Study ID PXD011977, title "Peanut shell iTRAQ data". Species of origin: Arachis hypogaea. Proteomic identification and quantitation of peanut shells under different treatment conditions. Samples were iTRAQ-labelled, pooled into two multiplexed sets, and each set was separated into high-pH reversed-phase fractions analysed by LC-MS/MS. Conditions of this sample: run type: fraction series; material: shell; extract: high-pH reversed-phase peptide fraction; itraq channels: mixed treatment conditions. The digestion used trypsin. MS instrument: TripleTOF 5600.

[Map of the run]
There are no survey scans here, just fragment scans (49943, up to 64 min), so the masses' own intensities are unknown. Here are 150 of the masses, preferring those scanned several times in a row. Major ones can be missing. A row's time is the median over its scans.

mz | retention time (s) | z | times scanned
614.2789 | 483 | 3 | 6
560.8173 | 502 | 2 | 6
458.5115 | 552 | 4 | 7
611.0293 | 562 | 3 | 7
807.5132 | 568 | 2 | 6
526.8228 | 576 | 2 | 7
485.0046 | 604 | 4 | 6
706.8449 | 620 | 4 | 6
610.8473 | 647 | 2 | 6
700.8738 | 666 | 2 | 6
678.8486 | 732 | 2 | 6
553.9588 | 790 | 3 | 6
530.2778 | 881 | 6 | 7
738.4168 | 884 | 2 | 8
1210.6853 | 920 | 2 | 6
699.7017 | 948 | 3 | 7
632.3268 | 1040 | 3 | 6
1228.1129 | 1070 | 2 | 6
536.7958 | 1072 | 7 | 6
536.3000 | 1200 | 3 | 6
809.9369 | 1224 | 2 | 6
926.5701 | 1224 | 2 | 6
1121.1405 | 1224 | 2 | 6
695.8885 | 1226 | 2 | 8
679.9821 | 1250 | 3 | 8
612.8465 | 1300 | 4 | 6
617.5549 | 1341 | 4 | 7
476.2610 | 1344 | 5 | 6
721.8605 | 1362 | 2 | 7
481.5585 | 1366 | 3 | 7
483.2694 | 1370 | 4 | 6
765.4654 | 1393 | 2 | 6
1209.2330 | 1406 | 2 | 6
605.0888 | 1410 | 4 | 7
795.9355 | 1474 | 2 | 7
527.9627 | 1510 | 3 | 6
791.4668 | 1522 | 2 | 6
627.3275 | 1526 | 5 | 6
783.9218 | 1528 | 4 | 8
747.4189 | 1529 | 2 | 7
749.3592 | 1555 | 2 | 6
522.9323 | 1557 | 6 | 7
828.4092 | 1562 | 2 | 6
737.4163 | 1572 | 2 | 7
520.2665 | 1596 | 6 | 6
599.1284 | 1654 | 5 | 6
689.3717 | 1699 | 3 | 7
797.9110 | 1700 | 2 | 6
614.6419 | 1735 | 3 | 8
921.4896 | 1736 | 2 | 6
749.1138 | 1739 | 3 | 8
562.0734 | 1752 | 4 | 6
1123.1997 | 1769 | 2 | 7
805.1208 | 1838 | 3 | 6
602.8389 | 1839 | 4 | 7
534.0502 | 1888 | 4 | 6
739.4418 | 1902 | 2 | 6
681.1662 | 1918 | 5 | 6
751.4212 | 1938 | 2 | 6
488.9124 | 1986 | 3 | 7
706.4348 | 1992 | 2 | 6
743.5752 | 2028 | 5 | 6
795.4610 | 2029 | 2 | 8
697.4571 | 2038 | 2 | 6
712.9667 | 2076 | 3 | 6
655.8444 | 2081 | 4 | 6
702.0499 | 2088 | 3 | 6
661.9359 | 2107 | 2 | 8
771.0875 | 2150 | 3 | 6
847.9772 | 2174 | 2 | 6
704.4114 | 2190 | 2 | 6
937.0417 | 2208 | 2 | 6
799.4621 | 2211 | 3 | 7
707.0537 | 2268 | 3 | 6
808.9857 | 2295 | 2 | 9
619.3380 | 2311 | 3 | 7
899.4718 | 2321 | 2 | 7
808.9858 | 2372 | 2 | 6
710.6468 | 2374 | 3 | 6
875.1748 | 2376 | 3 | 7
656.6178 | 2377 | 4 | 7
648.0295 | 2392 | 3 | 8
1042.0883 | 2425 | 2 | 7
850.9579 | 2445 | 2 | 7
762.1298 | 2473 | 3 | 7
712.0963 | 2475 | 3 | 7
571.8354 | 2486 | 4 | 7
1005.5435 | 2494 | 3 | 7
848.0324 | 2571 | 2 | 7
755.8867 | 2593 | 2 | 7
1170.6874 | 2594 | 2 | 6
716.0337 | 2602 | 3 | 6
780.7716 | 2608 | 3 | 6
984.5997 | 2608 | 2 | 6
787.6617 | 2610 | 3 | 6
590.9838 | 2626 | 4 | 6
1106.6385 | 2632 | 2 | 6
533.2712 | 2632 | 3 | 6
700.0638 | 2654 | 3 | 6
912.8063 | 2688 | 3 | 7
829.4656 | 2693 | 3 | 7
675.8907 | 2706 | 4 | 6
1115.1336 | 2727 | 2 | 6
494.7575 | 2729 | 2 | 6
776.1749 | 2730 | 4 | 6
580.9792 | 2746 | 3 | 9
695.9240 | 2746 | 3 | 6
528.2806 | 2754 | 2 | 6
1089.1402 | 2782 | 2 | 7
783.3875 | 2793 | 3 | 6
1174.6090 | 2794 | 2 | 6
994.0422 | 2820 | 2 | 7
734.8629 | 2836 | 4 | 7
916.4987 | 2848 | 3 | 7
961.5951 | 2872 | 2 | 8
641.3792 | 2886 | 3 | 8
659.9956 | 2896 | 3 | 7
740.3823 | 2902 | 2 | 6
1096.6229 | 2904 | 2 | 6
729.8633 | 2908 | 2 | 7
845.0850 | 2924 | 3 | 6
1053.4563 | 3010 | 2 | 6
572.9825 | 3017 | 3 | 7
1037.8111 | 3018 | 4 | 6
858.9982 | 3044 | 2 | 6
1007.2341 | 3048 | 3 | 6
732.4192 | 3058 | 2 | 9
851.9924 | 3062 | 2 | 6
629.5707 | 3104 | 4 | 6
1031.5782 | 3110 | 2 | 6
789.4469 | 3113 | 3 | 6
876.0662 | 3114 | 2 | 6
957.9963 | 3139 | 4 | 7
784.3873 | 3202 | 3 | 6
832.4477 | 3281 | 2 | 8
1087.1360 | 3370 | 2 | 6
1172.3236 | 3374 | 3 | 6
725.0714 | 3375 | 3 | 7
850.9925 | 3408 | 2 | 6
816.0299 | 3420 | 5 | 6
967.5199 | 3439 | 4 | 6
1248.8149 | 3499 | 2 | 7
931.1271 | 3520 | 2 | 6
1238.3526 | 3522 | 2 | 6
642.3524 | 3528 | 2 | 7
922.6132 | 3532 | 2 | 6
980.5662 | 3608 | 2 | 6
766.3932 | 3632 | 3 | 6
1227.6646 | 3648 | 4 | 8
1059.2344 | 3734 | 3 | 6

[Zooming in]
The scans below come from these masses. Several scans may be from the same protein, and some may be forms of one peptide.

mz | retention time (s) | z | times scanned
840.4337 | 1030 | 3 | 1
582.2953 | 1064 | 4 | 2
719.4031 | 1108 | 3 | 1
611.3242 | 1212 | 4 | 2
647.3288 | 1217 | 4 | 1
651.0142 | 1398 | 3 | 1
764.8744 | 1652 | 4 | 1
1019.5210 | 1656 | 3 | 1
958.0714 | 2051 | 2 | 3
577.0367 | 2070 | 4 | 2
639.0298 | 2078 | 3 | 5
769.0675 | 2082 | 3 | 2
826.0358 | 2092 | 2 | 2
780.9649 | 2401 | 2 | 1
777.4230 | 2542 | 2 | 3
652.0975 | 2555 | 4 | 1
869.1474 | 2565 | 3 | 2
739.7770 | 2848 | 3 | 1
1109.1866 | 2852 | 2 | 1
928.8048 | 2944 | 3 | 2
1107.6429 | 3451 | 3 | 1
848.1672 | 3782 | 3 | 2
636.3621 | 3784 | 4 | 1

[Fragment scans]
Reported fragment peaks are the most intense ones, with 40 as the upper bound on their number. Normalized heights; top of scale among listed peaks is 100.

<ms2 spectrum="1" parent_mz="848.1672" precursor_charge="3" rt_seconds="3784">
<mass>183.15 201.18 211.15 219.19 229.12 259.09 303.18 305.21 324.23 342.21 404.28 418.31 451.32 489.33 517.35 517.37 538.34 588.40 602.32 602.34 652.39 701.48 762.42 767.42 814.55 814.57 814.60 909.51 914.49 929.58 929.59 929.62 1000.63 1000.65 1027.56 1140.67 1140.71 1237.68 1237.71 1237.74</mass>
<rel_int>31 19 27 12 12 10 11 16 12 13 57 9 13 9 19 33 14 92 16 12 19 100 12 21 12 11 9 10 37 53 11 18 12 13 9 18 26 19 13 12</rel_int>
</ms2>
Candidates, best first:
  [iTRAQ8plex]-VIALLDAASFPILFDNSK[iTRAQ8plex] - firm, 99%
Protein: Allene oxide synthase (Ahy_A03g016596, A0A445E3T0)
Annotated peaks: {"183.15": "internal PI-CO", "211.15": "internal PI", "229.12": "internal LD", "305.21": "intact tag", "404.28": "b1", "451.32": "y1", "517.37": "b2", "538.34": "y2", "588.40": "b3", "652.39": "y3", "701.48": "b4", "767.42": "y4", "814.57": "b5", "914.49": "y5", "929.59": "b6", "1000.63": "b7", "1027.56": "y6", "1140.67": "y7", "1140.71": "b9-H2O", "1237.71": "y8"}

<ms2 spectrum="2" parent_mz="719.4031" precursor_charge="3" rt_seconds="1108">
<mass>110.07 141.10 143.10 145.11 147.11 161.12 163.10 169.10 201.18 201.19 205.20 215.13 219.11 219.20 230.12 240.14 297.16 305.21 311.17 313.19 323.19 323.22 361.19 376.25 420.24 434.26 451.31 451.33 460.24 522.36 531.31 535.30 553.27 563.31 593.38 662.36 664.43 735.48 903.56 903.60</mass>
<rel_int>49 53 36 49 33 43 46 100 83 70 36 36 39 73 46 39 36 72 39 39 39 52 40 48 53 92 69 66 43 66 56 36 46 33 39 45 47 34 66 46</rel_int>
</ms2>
Candidates, best first:
  FAVAAVAAPAAGAGGAPAAAAAK[iTRAQ8plex] - good, 90%
Protein: 60S acidic ribosomal protein P0 (Ahy_B07g087898, A0A444YD77)
Annotated peaks: {"219.11": "b2", "305.21": "intact tag", "522.36": "y2", "593.38": "y3", "664.43": "y4", "735.48": "y5", "903.56": "y7"}

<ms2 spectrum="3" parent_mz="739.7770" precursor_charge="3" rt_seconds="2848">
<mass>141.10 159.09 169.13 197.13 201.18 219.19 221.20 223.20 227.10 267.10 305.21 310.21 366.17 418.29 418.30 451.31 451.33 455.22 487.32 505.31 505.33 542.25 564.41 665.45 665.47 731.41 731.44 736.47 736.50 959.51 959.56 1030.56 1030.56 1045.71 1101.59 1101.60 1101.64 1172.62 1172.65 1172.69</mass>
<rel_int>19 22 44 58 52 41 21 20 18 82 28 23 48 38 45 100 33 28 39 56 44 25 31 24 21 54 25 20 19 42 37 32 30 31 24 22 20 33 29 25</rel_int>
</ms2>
Candidates, best first:
  [iTRAQ8plex]-LSPELDAAAPVLATLK[iTRAQ8plex] - firm, 99%
Protein: Thioredoxin domain-containing protein (Ahy_B01g052327, A0A445APB3)
Annotated peaks: {"310.21": "internal PVL", "418.30": "b1", "451.31": "y1", "455.22": "internal PELD", "487.32": "b2-H2O", "505.33": "b2", "564.41": "y2", "665.45": "y3", "731.41": "b4", "736.50": "y4", "959.56": "b6", "1030.56": "b7", "1045.71": "y7", "1101.60": "b8", "1172.65": "b9"}

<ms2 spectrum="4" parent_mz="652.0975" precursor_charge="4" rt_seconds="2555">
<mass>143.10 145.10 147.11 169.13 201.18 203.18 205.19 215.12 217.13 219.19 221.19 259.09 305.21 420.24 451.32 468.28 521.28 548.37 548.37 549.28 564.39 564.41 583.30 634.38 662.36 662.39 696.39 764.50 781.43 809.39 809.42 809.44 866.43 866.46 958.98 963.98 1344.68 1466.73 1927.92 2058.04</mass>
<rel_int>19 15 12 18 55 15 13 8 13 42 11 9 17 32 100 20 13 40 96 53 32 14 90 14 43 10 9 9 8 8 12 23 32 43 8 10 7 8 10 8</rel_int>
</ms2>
Candidates, best first:
  [iTRAQ8plex]-YDINEEELRPFFSLPK[iTRAQ8plex] - good, 90%
Protein: oligopeptidase A (Ahy_A03g011221, A0A445DQ26)
Annotated peaks: {"305.21": "intact tag", "451.32": "y1", "548.37": "y2", "583.30": "b2", "696.39": "b3", "963.98": "b13-H2O^2", "1466.73": "b9", "1927.92": "b13-NH3", "2058.04": "b14"}

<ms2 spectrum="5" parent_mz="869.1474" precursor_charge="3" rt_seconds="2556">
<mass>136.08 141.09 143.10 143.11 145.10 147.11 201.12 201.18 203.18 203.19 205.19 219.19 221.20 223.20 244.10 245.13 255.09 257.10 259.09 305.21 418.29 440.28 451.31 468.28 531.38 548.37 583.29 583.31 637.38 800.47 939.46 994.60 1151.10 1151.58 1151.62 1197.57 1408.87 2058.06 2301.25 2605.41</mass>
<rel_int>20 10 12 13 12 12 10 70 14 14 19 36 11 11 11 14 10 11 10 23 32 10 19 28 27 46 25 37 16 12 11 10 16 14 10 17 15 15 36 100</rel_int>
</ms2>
Same neutral mass as scan 4, in a different charge state and at about the same time. Recurring here: that scan's b2, b14, y1 and y2.
Candidates, best first:
  [iTRAQ8plex]-YDINEEELRPFFSLPK[iTRAQ8plex] - good, 90%
Protein: oligopeptidase A (Ahy_A03g011221, A0A445DQ26)
Annotated peaks: {"136.08": "imm. Y", "440.28": "a1", "451.31": "y1", "468.28": "b1", "548.37": "y2", "583.31": "b2", "939.46": "b5", "1197.57": "b7", "1408.87": "y9", "2058.06": "b14", "2605.41": "precursor"}

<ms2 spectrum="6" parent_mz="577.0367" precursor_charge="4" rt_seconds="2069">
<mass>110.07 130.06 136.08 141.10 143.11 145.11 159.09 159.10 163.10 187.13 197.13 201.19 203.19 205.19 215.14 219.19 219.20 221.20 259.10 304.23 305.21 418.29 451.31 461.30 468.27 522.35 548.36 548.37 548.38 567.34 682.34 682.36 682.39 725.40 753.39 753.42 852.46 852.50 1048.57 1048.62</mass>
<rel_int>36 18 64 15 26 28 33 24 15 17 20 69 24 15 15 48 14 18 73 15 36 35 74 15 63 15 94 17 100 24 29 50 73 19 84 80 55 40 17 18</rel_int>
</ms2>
Candidates, best first:
  [iTRAQ8plex]-LWDQYSAYEHWAK[iTRAQ8plex] - good, 90%
Protein: FAD-binding PCMH-type domain-containing protein (Ahy_A02g007784, A0A445EDF0)
Annotated peaks: {"110.07": "imm. H", "136.08": "imm. Y", "159.09": "imm. W", "418.29": "b1", "451.31": "y1", "522.35": "y2"}

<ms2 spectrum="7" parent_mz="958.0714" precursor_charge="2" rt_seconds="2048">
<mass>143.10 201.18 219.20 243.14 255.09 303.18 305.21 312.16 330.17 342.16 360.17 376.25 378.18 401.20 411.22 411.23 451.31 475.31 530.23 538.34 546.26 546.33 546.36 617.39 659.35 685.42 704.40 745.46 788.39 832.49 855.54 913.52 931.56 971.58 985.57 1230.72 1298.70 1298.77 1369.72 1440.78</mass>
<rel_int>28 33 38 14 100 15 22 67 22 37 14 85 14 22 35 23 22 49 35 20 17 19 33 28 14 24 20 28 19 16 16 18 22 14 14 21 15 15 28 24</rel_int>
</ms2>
Candidates, best first:
  [iTRAQ8plex]-AVAAGASVEGLFSK[iTRAQ8plex] - firm, 99%
Protein: NAD(P)-binding domain-containing protein (Ahy_B03g068348, A0A445A9P7)
Annotated peaks: {"376.25": "b1", "451.31": "y1", "475.31": "b2", "538.34": "y2", "546.36": "b3", "617.39": "b4", "685.42": "y3", "745.46": "b6", "832.49": "b7", "855.54": "y5", "913.52": "b8-H2O", "931.56": "b8", "1230.72": "b11", "1440.78": "y12"}

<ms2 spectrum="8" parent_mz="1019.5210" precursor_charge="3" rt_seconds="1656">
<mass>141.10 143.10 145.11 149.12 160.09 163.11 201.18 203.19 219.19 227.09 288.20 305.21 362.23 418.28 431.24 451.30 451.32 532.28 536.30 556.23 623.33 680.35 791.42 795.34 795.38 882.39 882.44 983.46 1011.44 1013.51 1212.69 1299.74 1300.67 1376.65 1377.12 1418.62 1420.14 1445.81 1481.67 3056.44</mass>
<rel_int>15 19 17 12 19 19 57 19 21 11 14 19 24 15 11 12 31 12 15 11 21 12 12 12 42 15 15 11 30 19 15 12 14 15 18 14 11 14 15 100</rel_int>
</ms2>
Candidates, best first:
  [iTRAQ8plex]-GSSSGDSEQNIDEFSFTELRDK[iTRAQ8plex] - good, 90%
Protein: FAD-binding PCMH-type domain-containing protein (Ahy_A02g007784, A0A445EDF0)
Annotated peaks: {"305.21": "intact tag", "362.23": "b1", "451.32": "y1", "536.30": "b3", "623.33": "b4", "680.35": "b5", "795.38": "b6", "983.46": "a8", "1011.44": "b8", "1013.51": "precursor-H2O^3", "1212.69": "y7", "1299.74": "y8", "1481.67": "b12"}

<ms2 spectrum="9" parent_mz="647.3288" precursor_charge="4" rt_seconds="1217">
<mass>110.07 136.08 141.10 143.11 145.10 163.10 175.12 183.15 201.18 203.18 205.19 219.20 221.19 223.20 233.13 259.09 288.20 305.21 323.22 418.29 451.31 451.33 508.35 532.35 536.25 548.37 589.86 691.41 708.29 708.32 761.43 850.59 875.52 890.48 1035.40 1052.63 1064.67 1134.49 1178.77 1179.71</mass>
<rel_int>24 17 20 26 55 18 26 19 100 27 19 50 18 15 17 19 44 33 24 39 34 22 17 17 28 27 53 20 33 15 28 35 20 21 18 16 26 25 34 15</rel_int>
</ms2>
Candidates, best first:
  [iTRAQ8plex]-IK[iTRAQ8plex]VDNPIVEM[Oxidation]DGDEMTR - good, 90%
Protein: Isocitrate dehydrogenase [NADP] (Ahy_A07g032256, A0A444YCA5)
Annotated peaks: {"175.12": "y1", "305.21": "intact tag", "418.29": "b1", "536.25": "y4", "589.86": "b5^2", "708.29": "y6", "850.59": "b2", "1064.67": "b4"}

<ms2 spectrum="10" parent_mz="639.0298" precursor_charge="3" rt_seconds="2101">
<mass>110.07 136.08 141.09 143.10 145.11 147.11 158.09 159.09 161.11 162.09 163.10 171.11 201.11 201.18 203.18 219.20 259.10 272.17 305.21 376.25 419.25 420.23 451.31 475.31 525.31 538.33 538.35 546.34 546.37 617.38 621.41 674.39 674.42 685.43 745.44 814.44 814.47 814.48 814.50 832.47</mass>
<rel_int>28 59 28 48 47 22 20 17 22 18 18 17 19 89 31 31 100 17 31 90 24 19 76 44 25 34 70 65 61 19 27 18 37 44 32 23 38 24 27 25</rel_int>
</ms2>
Same neutral mass as scan 7, in a different charge state. Shared peaks include scan 7's b1, b2, b6, b7, y1 and y3.
Candidates, best first:
  [iTRAQ8plex]-AVAAGASVEGLFSK[iTRAQ8plex] - firm, 99%
Protein: NAD(P)-binding domain-containing protein (Ahy_B03g068348, A0A445A9P7)
Annotated peaks: {"305.21": "intact tag", "376.25": "b1", "419.25": "y5-H2O^2", "451.31": "y1", "475.31": "b2", "538.35": "y2", "674.42": "b5", "685.43": "y3", "745.44": "b6", "814.47": "b7-H2O", "832.47": "b7"}

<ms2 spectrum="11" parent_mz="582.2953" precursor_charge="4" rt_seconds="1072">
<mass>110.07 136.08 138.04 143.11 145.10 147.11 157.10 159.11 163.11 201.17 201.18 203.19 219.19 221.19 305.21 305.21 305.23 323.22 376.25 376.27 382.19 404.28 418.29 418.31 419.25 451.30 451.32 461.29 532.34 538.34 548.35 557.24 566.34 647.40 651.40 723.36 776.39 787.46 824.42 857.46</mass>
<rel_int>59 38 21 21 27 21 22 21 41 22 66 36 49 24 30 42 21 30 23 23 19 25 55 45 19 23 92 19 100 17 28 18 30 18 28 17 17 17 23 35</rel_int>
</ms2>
Candidates, best first:
  [iTRAQ8plex]-INFPGGGTHFHYGADK[iTRAQ8plex] - good, 90%
Protein: Methyltransferase (Ahy_A09g043400, A0A445BI49)
Annotated peaks: {"110.07": "imm. H", "136.08": "imm. Y", "305.21": "intact tag", "418.29": "b1", "451.32": "y1", "532.34": "b2", "566.34": "y2", "651.40": "a3", "824.42": "y13^2", "857.46": "y5"}

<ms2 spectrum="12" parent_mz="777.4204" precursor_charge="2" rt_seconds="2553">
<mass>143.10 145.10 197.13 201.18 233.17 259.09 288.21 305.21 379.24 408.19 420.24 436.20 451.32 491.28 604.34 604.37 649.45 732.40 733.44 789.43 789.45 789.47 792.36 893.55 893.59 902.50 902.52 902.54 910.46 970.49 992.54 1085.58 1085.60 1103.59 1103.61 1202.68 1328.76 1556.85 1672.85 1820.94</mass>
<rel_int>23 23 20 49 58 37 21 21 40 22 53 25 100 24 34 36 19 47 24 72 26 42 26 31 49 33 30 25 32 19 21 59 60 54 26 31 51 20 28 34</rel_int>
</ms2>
Candidates, best first:
  [iTRAQ8plex]-DALQGLNSVIGY - firm, 99%
Protein: diaminopimelate decarboxylase (Ahy_B10g105507, A0A444X8L1)
Annotated peaks: {"420.24": "b1", "491.28": "b2", "604.37": "b3", "789.45": "b5", "902.52": "b6", "1085.60": "b8-H2O", "1103.61": "b8", "1202.68": "b9"}

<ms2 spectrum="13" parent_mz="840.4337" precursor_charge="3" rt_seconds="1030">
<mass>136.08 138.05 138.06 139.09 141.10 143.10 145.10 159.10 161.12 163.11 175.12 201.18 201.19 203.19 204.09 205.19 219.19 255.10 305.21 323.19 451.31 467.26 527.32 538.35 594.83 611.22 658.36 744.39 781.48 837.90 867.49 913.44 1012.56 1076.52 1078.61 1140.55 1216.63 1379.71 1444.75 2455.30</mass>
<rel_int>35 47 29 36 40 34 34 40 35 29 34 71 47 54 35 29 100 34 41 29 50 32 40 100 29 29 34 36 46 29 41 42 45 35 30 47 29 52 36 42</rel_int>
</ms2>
Candidates, best first:
  [iTRAQ8plex]-M[Oxidation]RPPEYWVEDDGSVSK[iTRAQ8plex] - good, 85%
Protein: diaminopimelate decarboxylase (Ahy_B10g105507, A0A444X8L1)
Annotated peaks: {"136.08": "imm. Y", "305.21": "intact tag", "451.31": "y1", "538.35": "y2", "781.48": "y5", "867.49": "b5-CH4SO", "1140.55": "y8", "1379.71": "b8", "1444.75": "b9-CH4SO"}

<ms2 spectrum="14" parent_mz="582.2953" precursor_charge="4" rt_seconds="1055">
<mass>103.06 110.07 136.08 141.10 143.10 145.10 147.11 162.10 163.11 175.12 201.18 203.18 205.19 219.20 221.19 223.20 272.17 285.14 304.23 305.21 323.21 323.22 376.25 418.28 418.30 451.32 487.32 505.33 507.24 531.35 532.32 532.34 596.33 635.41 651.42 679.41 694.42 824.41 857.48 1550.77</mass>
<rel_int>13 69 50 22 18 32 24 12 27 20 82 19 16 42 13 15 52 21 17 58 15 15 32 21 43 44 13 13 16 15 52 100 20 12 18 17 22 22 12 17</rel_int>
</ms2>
The same precursor as scan 11 and at about the same time. The peaks in common include that scan's b1, b2, y1, y5 and y13^2.
Candidates, best first:
  [iTRAQ8plex]-INFPGGGTHFHYGADK[iTRAQ8plex] - good, 90%
Protein: Methyltransferase (Ahy_A09g043400, A0A445BI49)
Annotated peaks: {"110.07": "imm. H", "136.08": "imm. Y", "305.21": "intact tag", "418.30": "b1", "451.32": "y1", "532.34": "b2", "651.42": "a3", "679.41": "b3", "694.42": "y4", "824.41": "y13^2", "857.48": "y5", "1550.77": "y12"}

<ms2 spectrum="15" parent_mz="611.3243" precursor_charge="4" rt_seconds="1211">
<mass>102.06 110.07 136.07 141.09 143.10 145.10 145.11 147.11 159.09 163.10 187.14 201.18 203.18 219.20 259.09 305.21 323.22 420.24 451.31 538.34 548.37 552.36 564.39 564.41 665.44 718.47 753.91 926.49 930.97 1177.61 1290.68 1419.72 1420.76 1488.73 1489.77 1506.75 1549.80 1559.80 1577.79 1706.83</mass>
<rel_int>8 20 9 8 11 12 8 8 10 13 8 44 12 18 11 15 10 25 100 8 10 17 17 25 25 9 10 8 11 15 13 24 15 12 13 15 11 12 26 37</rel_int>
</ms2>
Candidates, best first:
  [iTRAQ8plex]-DATNDRVTIESAEATLK[iTRAQ8plex] - firm, 99%
Protein: a variant or close relative of Isocitrate dehydrogenase [NADP] (Ahy_A07g032256, A0A444YCA5)
Annotated peaks: {"305.21": "intact tag", "420.24": "b1", "451.31": "y1", "564.39": "y2", "665.44": "y3", "718.47": "y4-H2O", "1177.61": "b8", "1290.68": "b9", "1419.72": "b10", "1488.73": "b11-H2O", "1506.75": "b11", "1549.80": "a12", "1559.80": "b12-H2O", "1577.79": "b12", "1706.83": "b13"}

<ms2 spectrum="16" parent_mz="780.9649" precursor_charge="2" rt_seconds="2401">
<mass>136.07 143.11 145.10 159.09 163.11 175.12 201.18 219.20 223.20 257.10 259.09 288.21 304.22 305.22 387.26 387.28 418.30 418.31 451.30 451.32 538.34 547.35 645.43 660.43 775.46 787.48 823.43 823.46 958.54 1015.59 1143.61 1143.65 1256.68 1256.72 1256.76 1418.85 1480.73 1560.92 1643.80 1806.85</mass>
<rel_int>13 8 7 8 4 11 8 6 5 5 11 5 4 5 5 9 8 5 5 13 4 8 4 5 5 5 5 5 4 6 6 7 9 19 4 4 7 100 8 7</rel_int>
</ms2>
Candidates, best first:
  [iTRAQ8plex]-IEINTALDVLR - good, 90%
Protein: Reticulon-like protein (Ahy_A03g012736, A0A445DU07)
Annotated peaks: {"175.12": "y1", "288.21": "y2", "305.22": "intact tag", "387.28": "y3", "418.30": "b1", "547.35": "b2", "660.43": "b3", "787.48": "y7", "1143.65": "y10", "1256.68": "b9-NH3"}

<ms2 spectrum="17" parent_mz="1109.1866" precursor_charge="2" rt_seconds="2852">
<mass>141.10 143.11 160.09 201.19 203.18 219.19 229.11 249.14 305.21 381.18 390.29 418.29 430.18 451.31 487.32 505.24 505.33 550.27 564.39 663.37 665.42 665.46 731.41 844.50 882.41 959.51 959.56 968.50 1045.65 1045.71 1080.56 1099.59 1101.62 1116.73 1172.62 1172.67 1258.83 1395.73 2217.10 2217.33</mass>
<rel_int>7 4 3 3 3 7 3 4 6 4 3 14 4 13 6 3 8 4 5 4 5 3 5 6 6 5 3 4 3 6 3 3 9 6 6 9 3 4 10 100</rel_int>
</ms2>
The same neutral mass as scan 3, at another charge and at about the same time. Recurring here: that scan's b2, b4, b8, y1, y3 and y7.
Candidates, best first:
  [iTRAQ8plex]-LSPELDAAAPVLATLK[iTRAQ8plex] - firm, 99%
Protein: Thioredoxin domain-containing protein (Ahy_B01g052327, A0A445APB3)
Annotated peaks: {"418.29": "b1", "451.31": "y1", "487.32": "b2-H2O", "505.33": "b2", "665.46": "y3", "731.41": "b4", "844.50": "b5", "1045.71": "y7", "1101.62": "b8", "1116.73": "y8", "2217.33": "precursor"}

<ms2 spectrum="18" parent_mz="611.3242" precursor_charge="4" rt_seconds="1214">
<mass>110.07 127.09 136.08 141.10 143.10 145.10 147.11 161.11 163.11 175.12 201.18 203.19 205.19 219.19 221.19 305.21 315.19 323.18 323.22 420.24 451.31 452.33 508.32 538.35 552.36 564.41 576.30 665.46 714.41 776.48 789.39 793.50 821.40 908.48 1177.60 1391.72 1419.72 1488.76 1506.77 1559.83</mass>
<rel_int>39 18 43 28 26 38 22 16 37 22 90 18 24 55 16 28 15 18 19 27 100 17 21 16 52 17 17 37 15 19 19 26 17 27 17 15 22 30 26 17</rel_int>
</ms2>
Same precursor as scan 15 and at about the same time. Shared peaks include that scan's b1, b8, b10, b11 and y1.
Candidates, best first:
  [iTRAQ8plex]-DATNDRVTIESAEATLK[iTRAQ8plex] - firm, 99%
Protein: a variant or close relative of Isocitrate dehydrogenase [NADP] (Ahy_A07g032256, A0A444YCA5)
Annotated peaks: {"420.24": "b1", "451.31": "y1", "564.41": "y2", "665.46": "y3", "789.39": "b12^2", "821.40": "b5", "1177.60": "b8", "1419.72": "b10", "1488.76": "b11-H2O", "1506.77": "b11"}

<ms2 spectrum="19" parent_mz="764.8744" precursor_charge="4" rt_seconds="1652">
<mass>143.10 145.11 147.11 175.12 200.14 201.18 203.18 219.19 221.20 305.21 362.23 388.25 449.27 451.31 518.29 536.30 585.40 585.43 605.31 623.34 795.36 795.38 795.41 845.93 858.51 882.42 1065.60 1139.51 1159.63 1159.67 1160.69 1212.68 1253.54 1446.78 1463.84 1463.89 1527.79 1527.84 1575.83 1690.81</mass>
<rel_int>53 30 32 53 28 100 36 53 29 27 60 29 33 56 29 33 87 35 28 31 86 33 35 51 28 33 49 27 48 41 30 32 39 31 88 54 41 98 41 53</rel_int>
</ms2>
Same neutral mass as scan 8, at another charge and at about the same time. The peaks in common include that scan's b1, b3, b4, b6, y1 and y7.
Candidates, best first:
  [iTRAQ8plex]-GSSSGDSEQNIDEFSFTELRDK[iTRAQ8plex] - firm, 99%
Protein: FAD-binding PCMH-type domain-containing protein (Ahy_A02g007784, A0A445EDF0)
Annotated peaks: {"305.21": "intact tag", "362.23": "b1", "449.27": "b2", "451.31": "y1", "518.29": "b3-H2O", "536.30": "b3", "605.31": "b4-H2O", "623.34": "b4", "795.38": "b6", "845.93": "y11^2", "882.42": "b7", "1139.51": "b9", "1212.68": "y7", "1253.54": "b10", "1446.78": "y9", "1575.83": "y10"}

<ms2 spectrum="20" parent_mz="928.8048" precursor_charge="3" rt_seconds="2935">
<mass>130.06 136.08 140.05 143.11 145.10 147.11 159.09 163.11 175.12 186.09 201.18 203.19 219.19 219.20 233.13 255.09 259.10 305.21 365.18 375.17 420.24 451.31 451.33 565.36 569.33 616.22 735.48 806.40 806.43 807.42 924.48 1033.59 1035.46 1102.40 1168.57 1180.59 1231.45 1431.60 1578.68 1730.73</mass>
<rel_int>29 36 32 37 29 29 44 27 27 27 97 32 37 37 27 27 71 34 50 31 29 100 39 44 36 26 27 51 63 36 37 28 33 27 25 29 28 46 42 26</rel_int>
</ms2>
Candidates, best first:
  [iTRAQ8plex]-GSIEDPYNYLQSWTFNNK[iTRAQ8plex] - good, 90%
Protein: non-specific serine/threonine protein kinase (Ahy_A02g009929, A0A445EII2)
Annotated peaks: {"136.08": "imm. Y", "159.09": "imm. W", "305.21": "intact tag", "451.31": "y1", "565.36": "y2", "806.43": "b5", "1168.57": "y16^2", "1180.59": "b8"}

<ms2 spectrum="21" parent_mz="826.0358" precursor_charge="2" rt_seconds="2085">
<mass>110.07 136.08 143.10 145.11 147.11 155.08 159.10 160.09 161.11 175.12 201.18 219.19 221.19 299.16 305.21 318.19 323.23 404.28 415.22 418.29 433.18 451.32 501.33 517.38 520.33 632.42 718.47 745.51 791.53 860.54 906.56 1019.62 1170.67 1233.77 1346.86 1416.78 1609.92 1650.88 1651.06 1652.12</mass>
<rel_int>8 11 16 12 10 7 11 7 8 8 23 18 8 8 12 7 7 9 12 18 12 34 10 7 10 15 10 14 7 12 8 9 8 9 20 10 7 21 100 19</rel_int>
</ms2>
Candidates, best first:
  [iTRAQ8plex]-LTIIN[Deamidated]NLLK[iTRAQ8plex] - firm, 99%
Protein: ACT domain-containing protein ACR (DS421_19g671000, A0A6B9VCD4)
Annotated peaks: {"418.29": "b1", "451.32": "y1", "501.33": "b2-H2O", "632.42": "b3", "745.51": "b4", "791.53": "y4", "860.54": "b5", "906.56": "y5", "1019.62": "y6", "1233.77": "y8", "1651.06": "precursor"}

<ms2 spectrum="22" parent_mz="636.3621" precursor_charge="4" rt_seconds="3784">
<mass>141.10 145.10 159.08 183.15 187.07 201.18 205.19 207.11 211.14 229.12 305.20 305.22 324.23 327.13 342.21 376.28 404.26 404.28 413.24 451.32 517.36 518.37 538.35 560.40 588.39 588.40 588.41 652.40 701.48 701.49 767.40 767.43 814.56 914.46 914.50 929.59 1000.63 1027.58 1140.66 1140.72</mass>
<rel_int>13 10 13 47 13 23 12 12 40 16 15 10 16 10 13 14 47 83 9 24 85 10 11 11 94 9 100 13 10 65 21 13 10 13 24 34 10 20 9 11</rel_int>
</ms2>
The same neutral mass as scan 1, in a different charge state and at about the same time. The peaks in common include scan 1's b7, y1, y2, y3, y4, y5, y6 and y7.
Candidates, best first:
  [iTRAQ8plex]-VIALLDAASFPILFDNSK[iTRAQ8plex] - firm, 99%
Protein: Allene oxide synthase (Ahy_A03g016596, A0A445E3T0)
Annotated peaks: {"159.08": "internal AS", "183.15": "internal PI-CO", "187.07": "internal DA", "211.14": "internal PI", "324.23": "internal PIL", "376.28": "a1", "404.28": "b1", "451.32": "y1", "517.36": "b2", "538.35": "y2", "560.40": "a3", "588.40": "b3", "652.40": "y3", "701.49": "b4", "767.43": "y4", "814.56": "b5", "914.50": "y5", "929.59": "b6", "1000.63": "b7", "1027.58": "y6", "1140.66": "y7"}

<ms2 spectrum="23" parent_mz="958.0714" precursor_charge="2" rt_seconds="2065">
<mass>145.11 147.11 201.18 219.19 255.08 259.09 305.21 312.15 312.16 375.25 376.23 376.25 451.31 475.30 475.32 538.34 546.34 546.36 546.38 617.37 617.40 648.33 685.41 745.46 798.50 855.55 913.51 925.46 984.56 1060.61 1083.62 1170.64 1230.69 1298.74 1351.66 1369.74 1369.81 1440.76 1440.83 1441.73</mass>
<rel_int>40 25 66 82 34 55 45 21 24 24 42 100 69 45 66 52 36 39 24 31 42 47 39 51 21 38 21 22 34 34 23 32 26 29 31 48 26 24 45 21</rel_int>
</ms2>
Same precursor as scan 7 and at about the same time. The peaks in common include that scan's b1, b2, b3, b4, b6, y1, y2 and y3.
Candidates, best first:
  [iTRAQ8plex]-AVAAGASVEGLFSK[iTRAQ8plex] - firm, 99%
Protein: NAD(P)-binding domain-containing protein (Ahy_B03g068348, A0A445A9P7)
Annotated peaks: {"305.21": "intact tag", "376.25": "b1", "451.31": "y1", "475.32": "b2", "538.34": "y2", "546.36": "b3", "617.40": "b4", "685.41": "y3", "745.46": "b6", "798.50": "y4", "984.56": "y6", "1060.61": "b9", "1083.62": "y7", "1230.69": "b11", "1298.74": "y10", "1369.74": "y11", "1440.83": "y12"}

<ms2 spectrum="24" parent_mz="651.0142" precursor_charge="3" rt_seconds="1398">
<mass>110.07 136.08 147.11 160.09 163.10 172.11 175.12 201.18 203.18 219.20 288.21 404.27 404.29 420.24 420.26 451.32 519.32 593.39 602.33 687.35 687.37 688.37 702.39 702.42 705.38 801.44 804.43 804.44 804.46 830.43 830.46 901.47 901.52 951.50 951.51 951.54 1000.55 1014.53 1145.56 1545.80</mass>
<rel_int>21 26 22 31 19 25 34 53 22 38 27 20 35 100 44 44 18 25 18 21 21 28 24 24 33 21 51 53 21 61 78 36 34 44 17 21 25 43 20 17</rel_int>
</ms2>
Candidates, best first:
  [iTRAQ8plex]-DPSTVFVAGATGQAGIR - firm, 99%
Protein: NAD(P)-binding domain-containing protein (Ahy_B03g068348, A0A445A9P7)
Annotated peaks: {"175.12": "y1", "288.21": "y2", "420.24": "b1", "687.37": "b4-H2O", "702.39": "y7", "705.38": "b4", "804.44": "b5", "830.46": "y9", "901.47": "y10", "951.51": "b6", "1000.55": "y11"}

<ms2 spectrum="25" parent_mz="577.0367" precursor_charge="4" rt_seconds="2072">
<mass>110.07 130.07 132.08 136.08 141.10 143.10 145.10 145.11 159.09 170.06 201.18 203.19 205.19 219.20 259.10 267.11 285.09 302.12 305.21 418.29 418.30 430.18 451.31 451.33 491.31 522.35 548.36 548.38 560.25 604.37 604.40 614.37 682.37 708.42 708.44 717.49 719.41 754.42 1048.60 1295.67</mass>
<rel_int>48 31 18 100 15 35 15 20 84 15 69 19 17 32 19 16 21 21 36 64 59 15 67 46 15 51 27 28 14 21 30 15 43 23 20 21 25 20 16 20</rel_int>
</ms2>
Candidates, best first:
  [iTRAQ8plex]-LWDQYSAYEHWAK[iTRAQ8plex] - firm, 99%
Protein: FAD-binding PCMH-type domain-containing protein (Ahy_A02g007784, A0A445EDF0)
Annotated peaks: {"110.07": "imm. H", "136.08": "imm. Y", "159.09": "imm. W", "418.29": "b1", "522.35": "y2", "604.37": "b2", "708.44": "y3", "719.41": "b3", "1295.67": "y8"}

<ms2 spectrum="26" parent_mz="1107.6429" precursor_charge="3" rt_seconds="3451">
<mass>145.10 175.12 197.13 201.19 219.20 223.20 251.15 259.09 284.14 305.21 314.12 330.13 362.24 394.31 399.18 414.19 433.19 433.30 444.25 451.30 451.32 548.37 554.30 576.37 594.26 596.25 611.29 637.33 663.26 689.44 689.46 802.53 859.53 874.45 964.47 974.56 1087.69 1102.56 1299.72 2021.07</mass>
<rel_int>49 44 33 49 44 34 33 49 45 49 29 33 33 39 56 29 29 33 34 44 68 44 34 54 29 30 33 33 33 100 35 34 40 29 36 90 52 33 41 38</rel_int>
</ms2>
Candidates, best first:
  [iTRAQ8plex]-TGLIIGDLSSGAESIPVSLVNDVDNVK[iTRAQ8plex] - tentative, 60%
  [iTRAQ8plex]-MVPTSK[iTRAQ8plex]SAIDSLEEVK[iTRAQ8plex]LEK[iTRAQ8plex] - speculative, 5%
Protein: Histone-lysine N-methyltransferase (Ahy_A10g047058, A0A445B1D4), if the peptide is right
Annotated peaks for the leading candidate: {"305.21": "intact tag", "451.32": "y1", "548.37": "a3", "554.30": "y7^2", "576.37": "b3", "689.46": "b4", "802.53": "b5", "974.56": "b7"}

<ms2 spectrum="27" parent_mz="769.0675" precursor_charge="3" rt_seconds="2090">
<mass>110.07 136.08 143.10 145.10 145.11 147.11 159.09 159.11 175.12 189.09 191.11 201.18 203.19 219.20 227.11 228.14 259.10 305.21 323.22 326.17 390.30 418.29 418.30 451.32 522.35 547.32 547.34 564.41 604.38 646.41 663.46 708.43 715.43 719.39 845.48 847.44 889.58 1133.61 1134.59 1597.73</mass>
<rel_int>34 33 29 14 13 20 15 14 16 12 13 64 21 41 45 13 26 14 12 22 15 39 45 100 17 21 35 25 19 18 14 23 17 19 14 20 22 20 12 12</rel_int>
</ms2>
The same neutral mass as scan 6, in a different charge state and at about the same time. Recurring here: scan 6's b1, y1 and y2.
Candidates, best first:
  [iTRAQ8plex]-LWDQYSAYEHWAK[iTRAQ8plex] - firm, 99%
Protein: FAD-binding PCMH-type domain-containing protein (Ahy_A02g007784, A0A445EDF0)
Annotated peaks: {"110.07": "imm. H", "136.08": "imm. Y", "159.09": "imm. W", "305.21": "intact tag", "390.30": "a1", "418.30": "b1", "451.32": "y1", "522.35": "y2", "604.38": "b2", "708.43": "y3", "719.39": "b3", "845.48": "y4", "847.44": "b4", "1597.73": "b10"}

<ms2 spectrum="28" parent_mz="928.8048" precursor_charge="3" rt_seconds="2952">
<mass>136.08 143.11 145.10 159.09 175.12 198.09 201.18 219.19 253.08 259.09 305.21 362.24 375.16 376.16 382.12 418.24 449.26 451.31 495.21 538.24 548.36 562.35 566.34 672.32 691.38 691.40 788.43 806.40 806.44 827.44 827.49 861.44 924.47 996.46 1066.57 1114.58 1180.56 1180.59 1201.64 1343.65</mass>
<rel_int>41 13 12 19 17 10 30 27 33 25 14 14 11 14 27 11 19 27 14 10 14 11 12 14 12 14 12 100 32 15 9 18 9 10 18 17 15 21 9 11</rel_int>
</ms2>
Same precursor as scan 20 and at about the same time. The peaks in common include that scan's b5, b8 and y1.
Candidates, best first:
  [iTRAQ8plex]-GSIEDPYNYLQSWTFNNK[iTRAQ8plex] - good, 90%
Protein: non-specific serine/threonine protein kinase (Ahy_A02g009929, A0A445EII2)
Annotated peaks: {"136.08": "imm. Y", "159.09": "imm. W", "305.21": "intact tag", "362.24": "b1", "376.16": "internal FNN", "449.26": "b2", "451.31": "y1", "562.35": "b3", "691.40": "b4", "806.44": "b5", "1180.59": "b8", "1343.65": "b9"}

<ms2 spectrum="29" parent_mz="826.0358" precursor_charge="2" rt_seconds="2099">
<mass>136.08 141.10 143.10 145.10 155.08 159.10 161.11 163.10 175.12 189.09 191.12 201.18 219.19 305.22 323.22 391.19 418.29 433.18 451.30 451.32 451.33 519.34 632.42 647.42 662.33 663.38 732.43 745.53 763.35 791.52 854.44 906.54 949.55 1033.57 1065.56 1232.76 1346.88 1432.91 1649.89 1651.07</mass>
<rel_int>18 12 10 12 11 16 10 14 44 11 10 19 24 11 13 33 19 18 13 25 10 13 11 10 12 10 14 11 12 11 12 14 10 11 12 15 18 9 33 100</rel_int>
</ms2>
The same precursor as scan 21 and at about the same time. Shared peaks include that scan's b1, b3, b4, y1, y4 and y5.
Candidates, best first:
  [iTRAQ8plex]-LTIIN[Deamidated]NLLK[iTRAQ8plex] - tentative, 60%
  [iTRAQ8plex]-LTIINNLLK[iTRAQ8plex] isolated at M+1 - speculative, 20%
Protein: ACT domain-containing protein ACR (DS421_19g671000, A0A6B9VCD4), if the peptide is right
Annotated peaks for the leading candidate: {"418.29": "b1", "451.32": "y1", "519.34": "b2", "632.42": "b3", "745.53": "b4", "791.52": "y4", "906.54": "y5"}

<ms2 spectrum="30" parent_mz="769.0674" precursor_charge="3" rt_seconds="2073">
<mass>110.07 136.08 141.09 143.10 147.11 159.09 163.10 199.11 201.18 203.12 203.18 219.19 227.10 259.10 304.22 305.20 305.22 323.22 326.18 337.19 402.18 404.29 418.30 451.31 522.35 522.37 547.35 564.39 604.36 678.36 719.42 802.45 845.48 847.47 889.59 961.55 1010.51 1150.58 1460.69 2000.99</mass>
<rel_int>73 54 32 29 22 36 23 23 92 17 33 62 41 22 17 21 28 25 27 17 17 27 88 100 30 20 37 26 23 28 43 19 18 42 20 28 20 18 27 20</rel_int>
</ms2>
Same precursor as scan 27 and at about the same time. Recurring here: that scan's b1, y1, y2 and y4.
Candidates, best first:
  [iTRAQ8plex]-LWDQYSAYEHWAK[iTRAQ8plex] - firm, 99%
Protein: FAD-binding PCMH-type domain-containing protein (Ahy_A02g007784, A0A445EDF0)
Annotated peaks: {"110.07": "imm. H", "136.08": "imm. Y", "159.09": "imm. W", "418.30": "b1", "451.31": "y1", "522.35": "y2", "604.36": "b2", "845.48": "y4", "1010.51": "b5", "1150.58": "b7-H2O", "1460.69": "b9"}

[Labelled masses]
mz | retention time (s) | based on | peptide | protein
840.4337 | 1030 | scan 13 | [iTRAQ8plex]-M[Oxidation]RPPEYWVEDDGSVSK[iTRAQ8plex] | diaminopimelate decarboxylase (A0A444X8L1)
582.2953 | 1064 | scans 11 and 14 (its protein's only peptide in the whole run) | [iTRAQ8plex]-INFPGGGTHFHYGADK[iTRAQ8plex] | Methyltransferase (A0A445BI49) (rests on one peptide)
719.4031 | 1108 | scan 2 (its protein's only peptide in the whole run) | FAVAAVAAPAAGAGGAPAAAAAK[iTRAQ8plex] | 60S acidic ribosomal protein P0 (A0A444YD77) (rests on one peptide)
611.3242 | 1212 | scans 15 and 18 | [iTRAQ8plex]-DATNDRVTIESAEATLK[iTRAQ8plex] | a variant or close relative of Isocitrate dehydrogenase [NADP] (A0A444YCA5)
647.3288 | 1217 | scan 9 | [iTRAQ8plex]-IK[iTRAQ8plex]VDNPIVEM[Oxidation]DGDEMTR | Isocitrate dehydrogenase [NADP] (A0A444YCA5)
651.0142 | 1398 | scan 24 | [iTRAQ8plex]-DPSTVFVAGATGQAGIR | NAD(P)-binding domain-containing protein (A0A445A9P7)
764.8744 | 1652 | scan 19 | [iTRAQ8plex]-GSSSGDSEQNIDEFSFTELRDK[iTRAQ8plex] | FAD-binding PCMH-type domain-containing protein (A0A445EDF0)
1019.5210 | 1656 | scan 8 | [iTRAQ8plex]-GSSSGDSEQNIDEFSFTELRDK[iTRAQ8plex] | FAD-binding PCMH-type domain-containing protein (A0A445EDF0)
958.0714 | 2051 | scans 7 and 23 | [iTRAQ8plex]-AVAAGASVEGLFSK[iTRAQ8plex] | NAD(P)-binding domain-containing protein (A0A445A9P7)
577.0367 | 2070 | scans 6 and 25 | [iTRAQ8plex]-LWDQYSAYEHWAK[iTRAQ8plex] | FAD-binding PCMH-type domain-containing protein (A0A445EDF0)
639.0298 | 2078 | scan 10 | [iTRAQ8plex]-AVAAGASVEGLFSK[iTRAQ8plex] | NAD(P)-binding domain-containing protein (A0A445A9P7)
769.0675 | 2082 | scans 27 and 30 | [iTRAQ8plex]-LWDQYSAYEHWAK[iTRAQ8plex] | FAD-binding PCMH-type domain-containing protein (A0A445EDF0)
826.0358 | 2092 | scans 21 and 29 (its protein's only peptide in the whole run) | [iTRAQ8plex]-LTIIN[Deamidated]NLLK[iTRAQ8plex] | ACT domain-containing protein ACR (A0A6B9VCD4) (rests on one peptide)
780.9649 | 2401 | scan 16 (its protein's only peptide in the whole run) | [iTRAQ8plex]-IEINTALDVLR | Reticulon-like protein (A0A445DU07) (rests on one peptide)
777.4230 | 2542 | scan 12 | [iTRAQ8plex]-DALQGLNSVIGY | diaminopimelate decarboxylase (A0A444X8L1)
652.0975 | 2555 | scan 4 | [iTRAQ8plex]-YDINEEELRPFFSLPK[iTRAQ8plex] | oligopeptidase A (A0A445DQ26)
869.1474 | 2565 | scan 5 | [iTRAQ8plex]-YDINEEELRPFFSLPK[iTRAQ8plex] | oligopeptidase A (A0A445DQ26)
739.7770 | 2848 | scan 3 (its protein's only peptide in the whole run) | [iTRAQ8plex]-LSPELDAAAPVLATLK[iTRAQ8plex] | Thioredoxin domain-containing protein (A0A445APB3) (rests on one peptide)
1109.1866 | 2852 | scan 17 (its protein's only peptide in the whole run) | [iTRAQ8plex]-LSPELDAAAPVLATLK[iTRAQ8plex] | Thioredoxin domain-containing protein (A0A445APB3) (rests on one peptide)
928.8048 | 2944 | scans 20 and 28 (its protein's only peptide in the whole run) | [iTRAQ8plex]-GSIEDPYNYLQSWTFNNK[iTRAQ8plex] | non-specific serine/threonine protein kinase (A0A445EII2) (rests on one peptide)
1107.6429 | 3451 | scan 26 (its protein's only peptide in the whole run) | [iTRAQ8plex]-TGLIIGDLSSGAESIPVSLVNDVDNVK[iTRAQ8plex] (uncertain) | Histone-lysine N-methyltransferase (A0A445B1D4), if the peptide is right (rests on one peptide)
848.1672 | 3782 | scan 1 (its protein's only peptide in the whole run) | [iTRAQ8plex]-VIALLDAASFPILFDNSK[iTRAQ8plex] | Allene oxide synthase (A0A445E3T0) (rests on one peptide)
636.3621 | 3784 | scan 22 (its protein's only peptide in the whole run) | [iTRAQ8plex]-VIALLDAASFPILFDNSK[iTRAQ8plex] | Allene oxide synthase (A0A445E3T0) (rests on one peptide)

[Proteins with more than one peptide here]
- Scans 6, 8, 19, 25, 27 and 30: 2 peptides of FAD-binding PCMH-type domain-containing protein (Ahy_A02g007784, A0A445EDF0). These scans cover residues 368-389 and 535-547 of its 862 residues.
- Scans 7, 10, 23 and 24: 2 peptides of NAD(P)-binding domain-containing protein (Ahy_B03g068348, A0A445A9P7). These scans cover residues 102-118 and 412-425 of its 522 residues.
- Scans 9, 15 and 18: 2 peptides of Isocitrate dehydrogenase [NADP] (Ahy_A07g032256, A0A444YCA5) or of its close relatives.
- Scans 12 and 13: 2 peptides of diaminopimelate decarboxylase (Ahy_B10g105507, A0A444X8L1). These scans cover residues 114-125 and 458-473 of its 490 residues.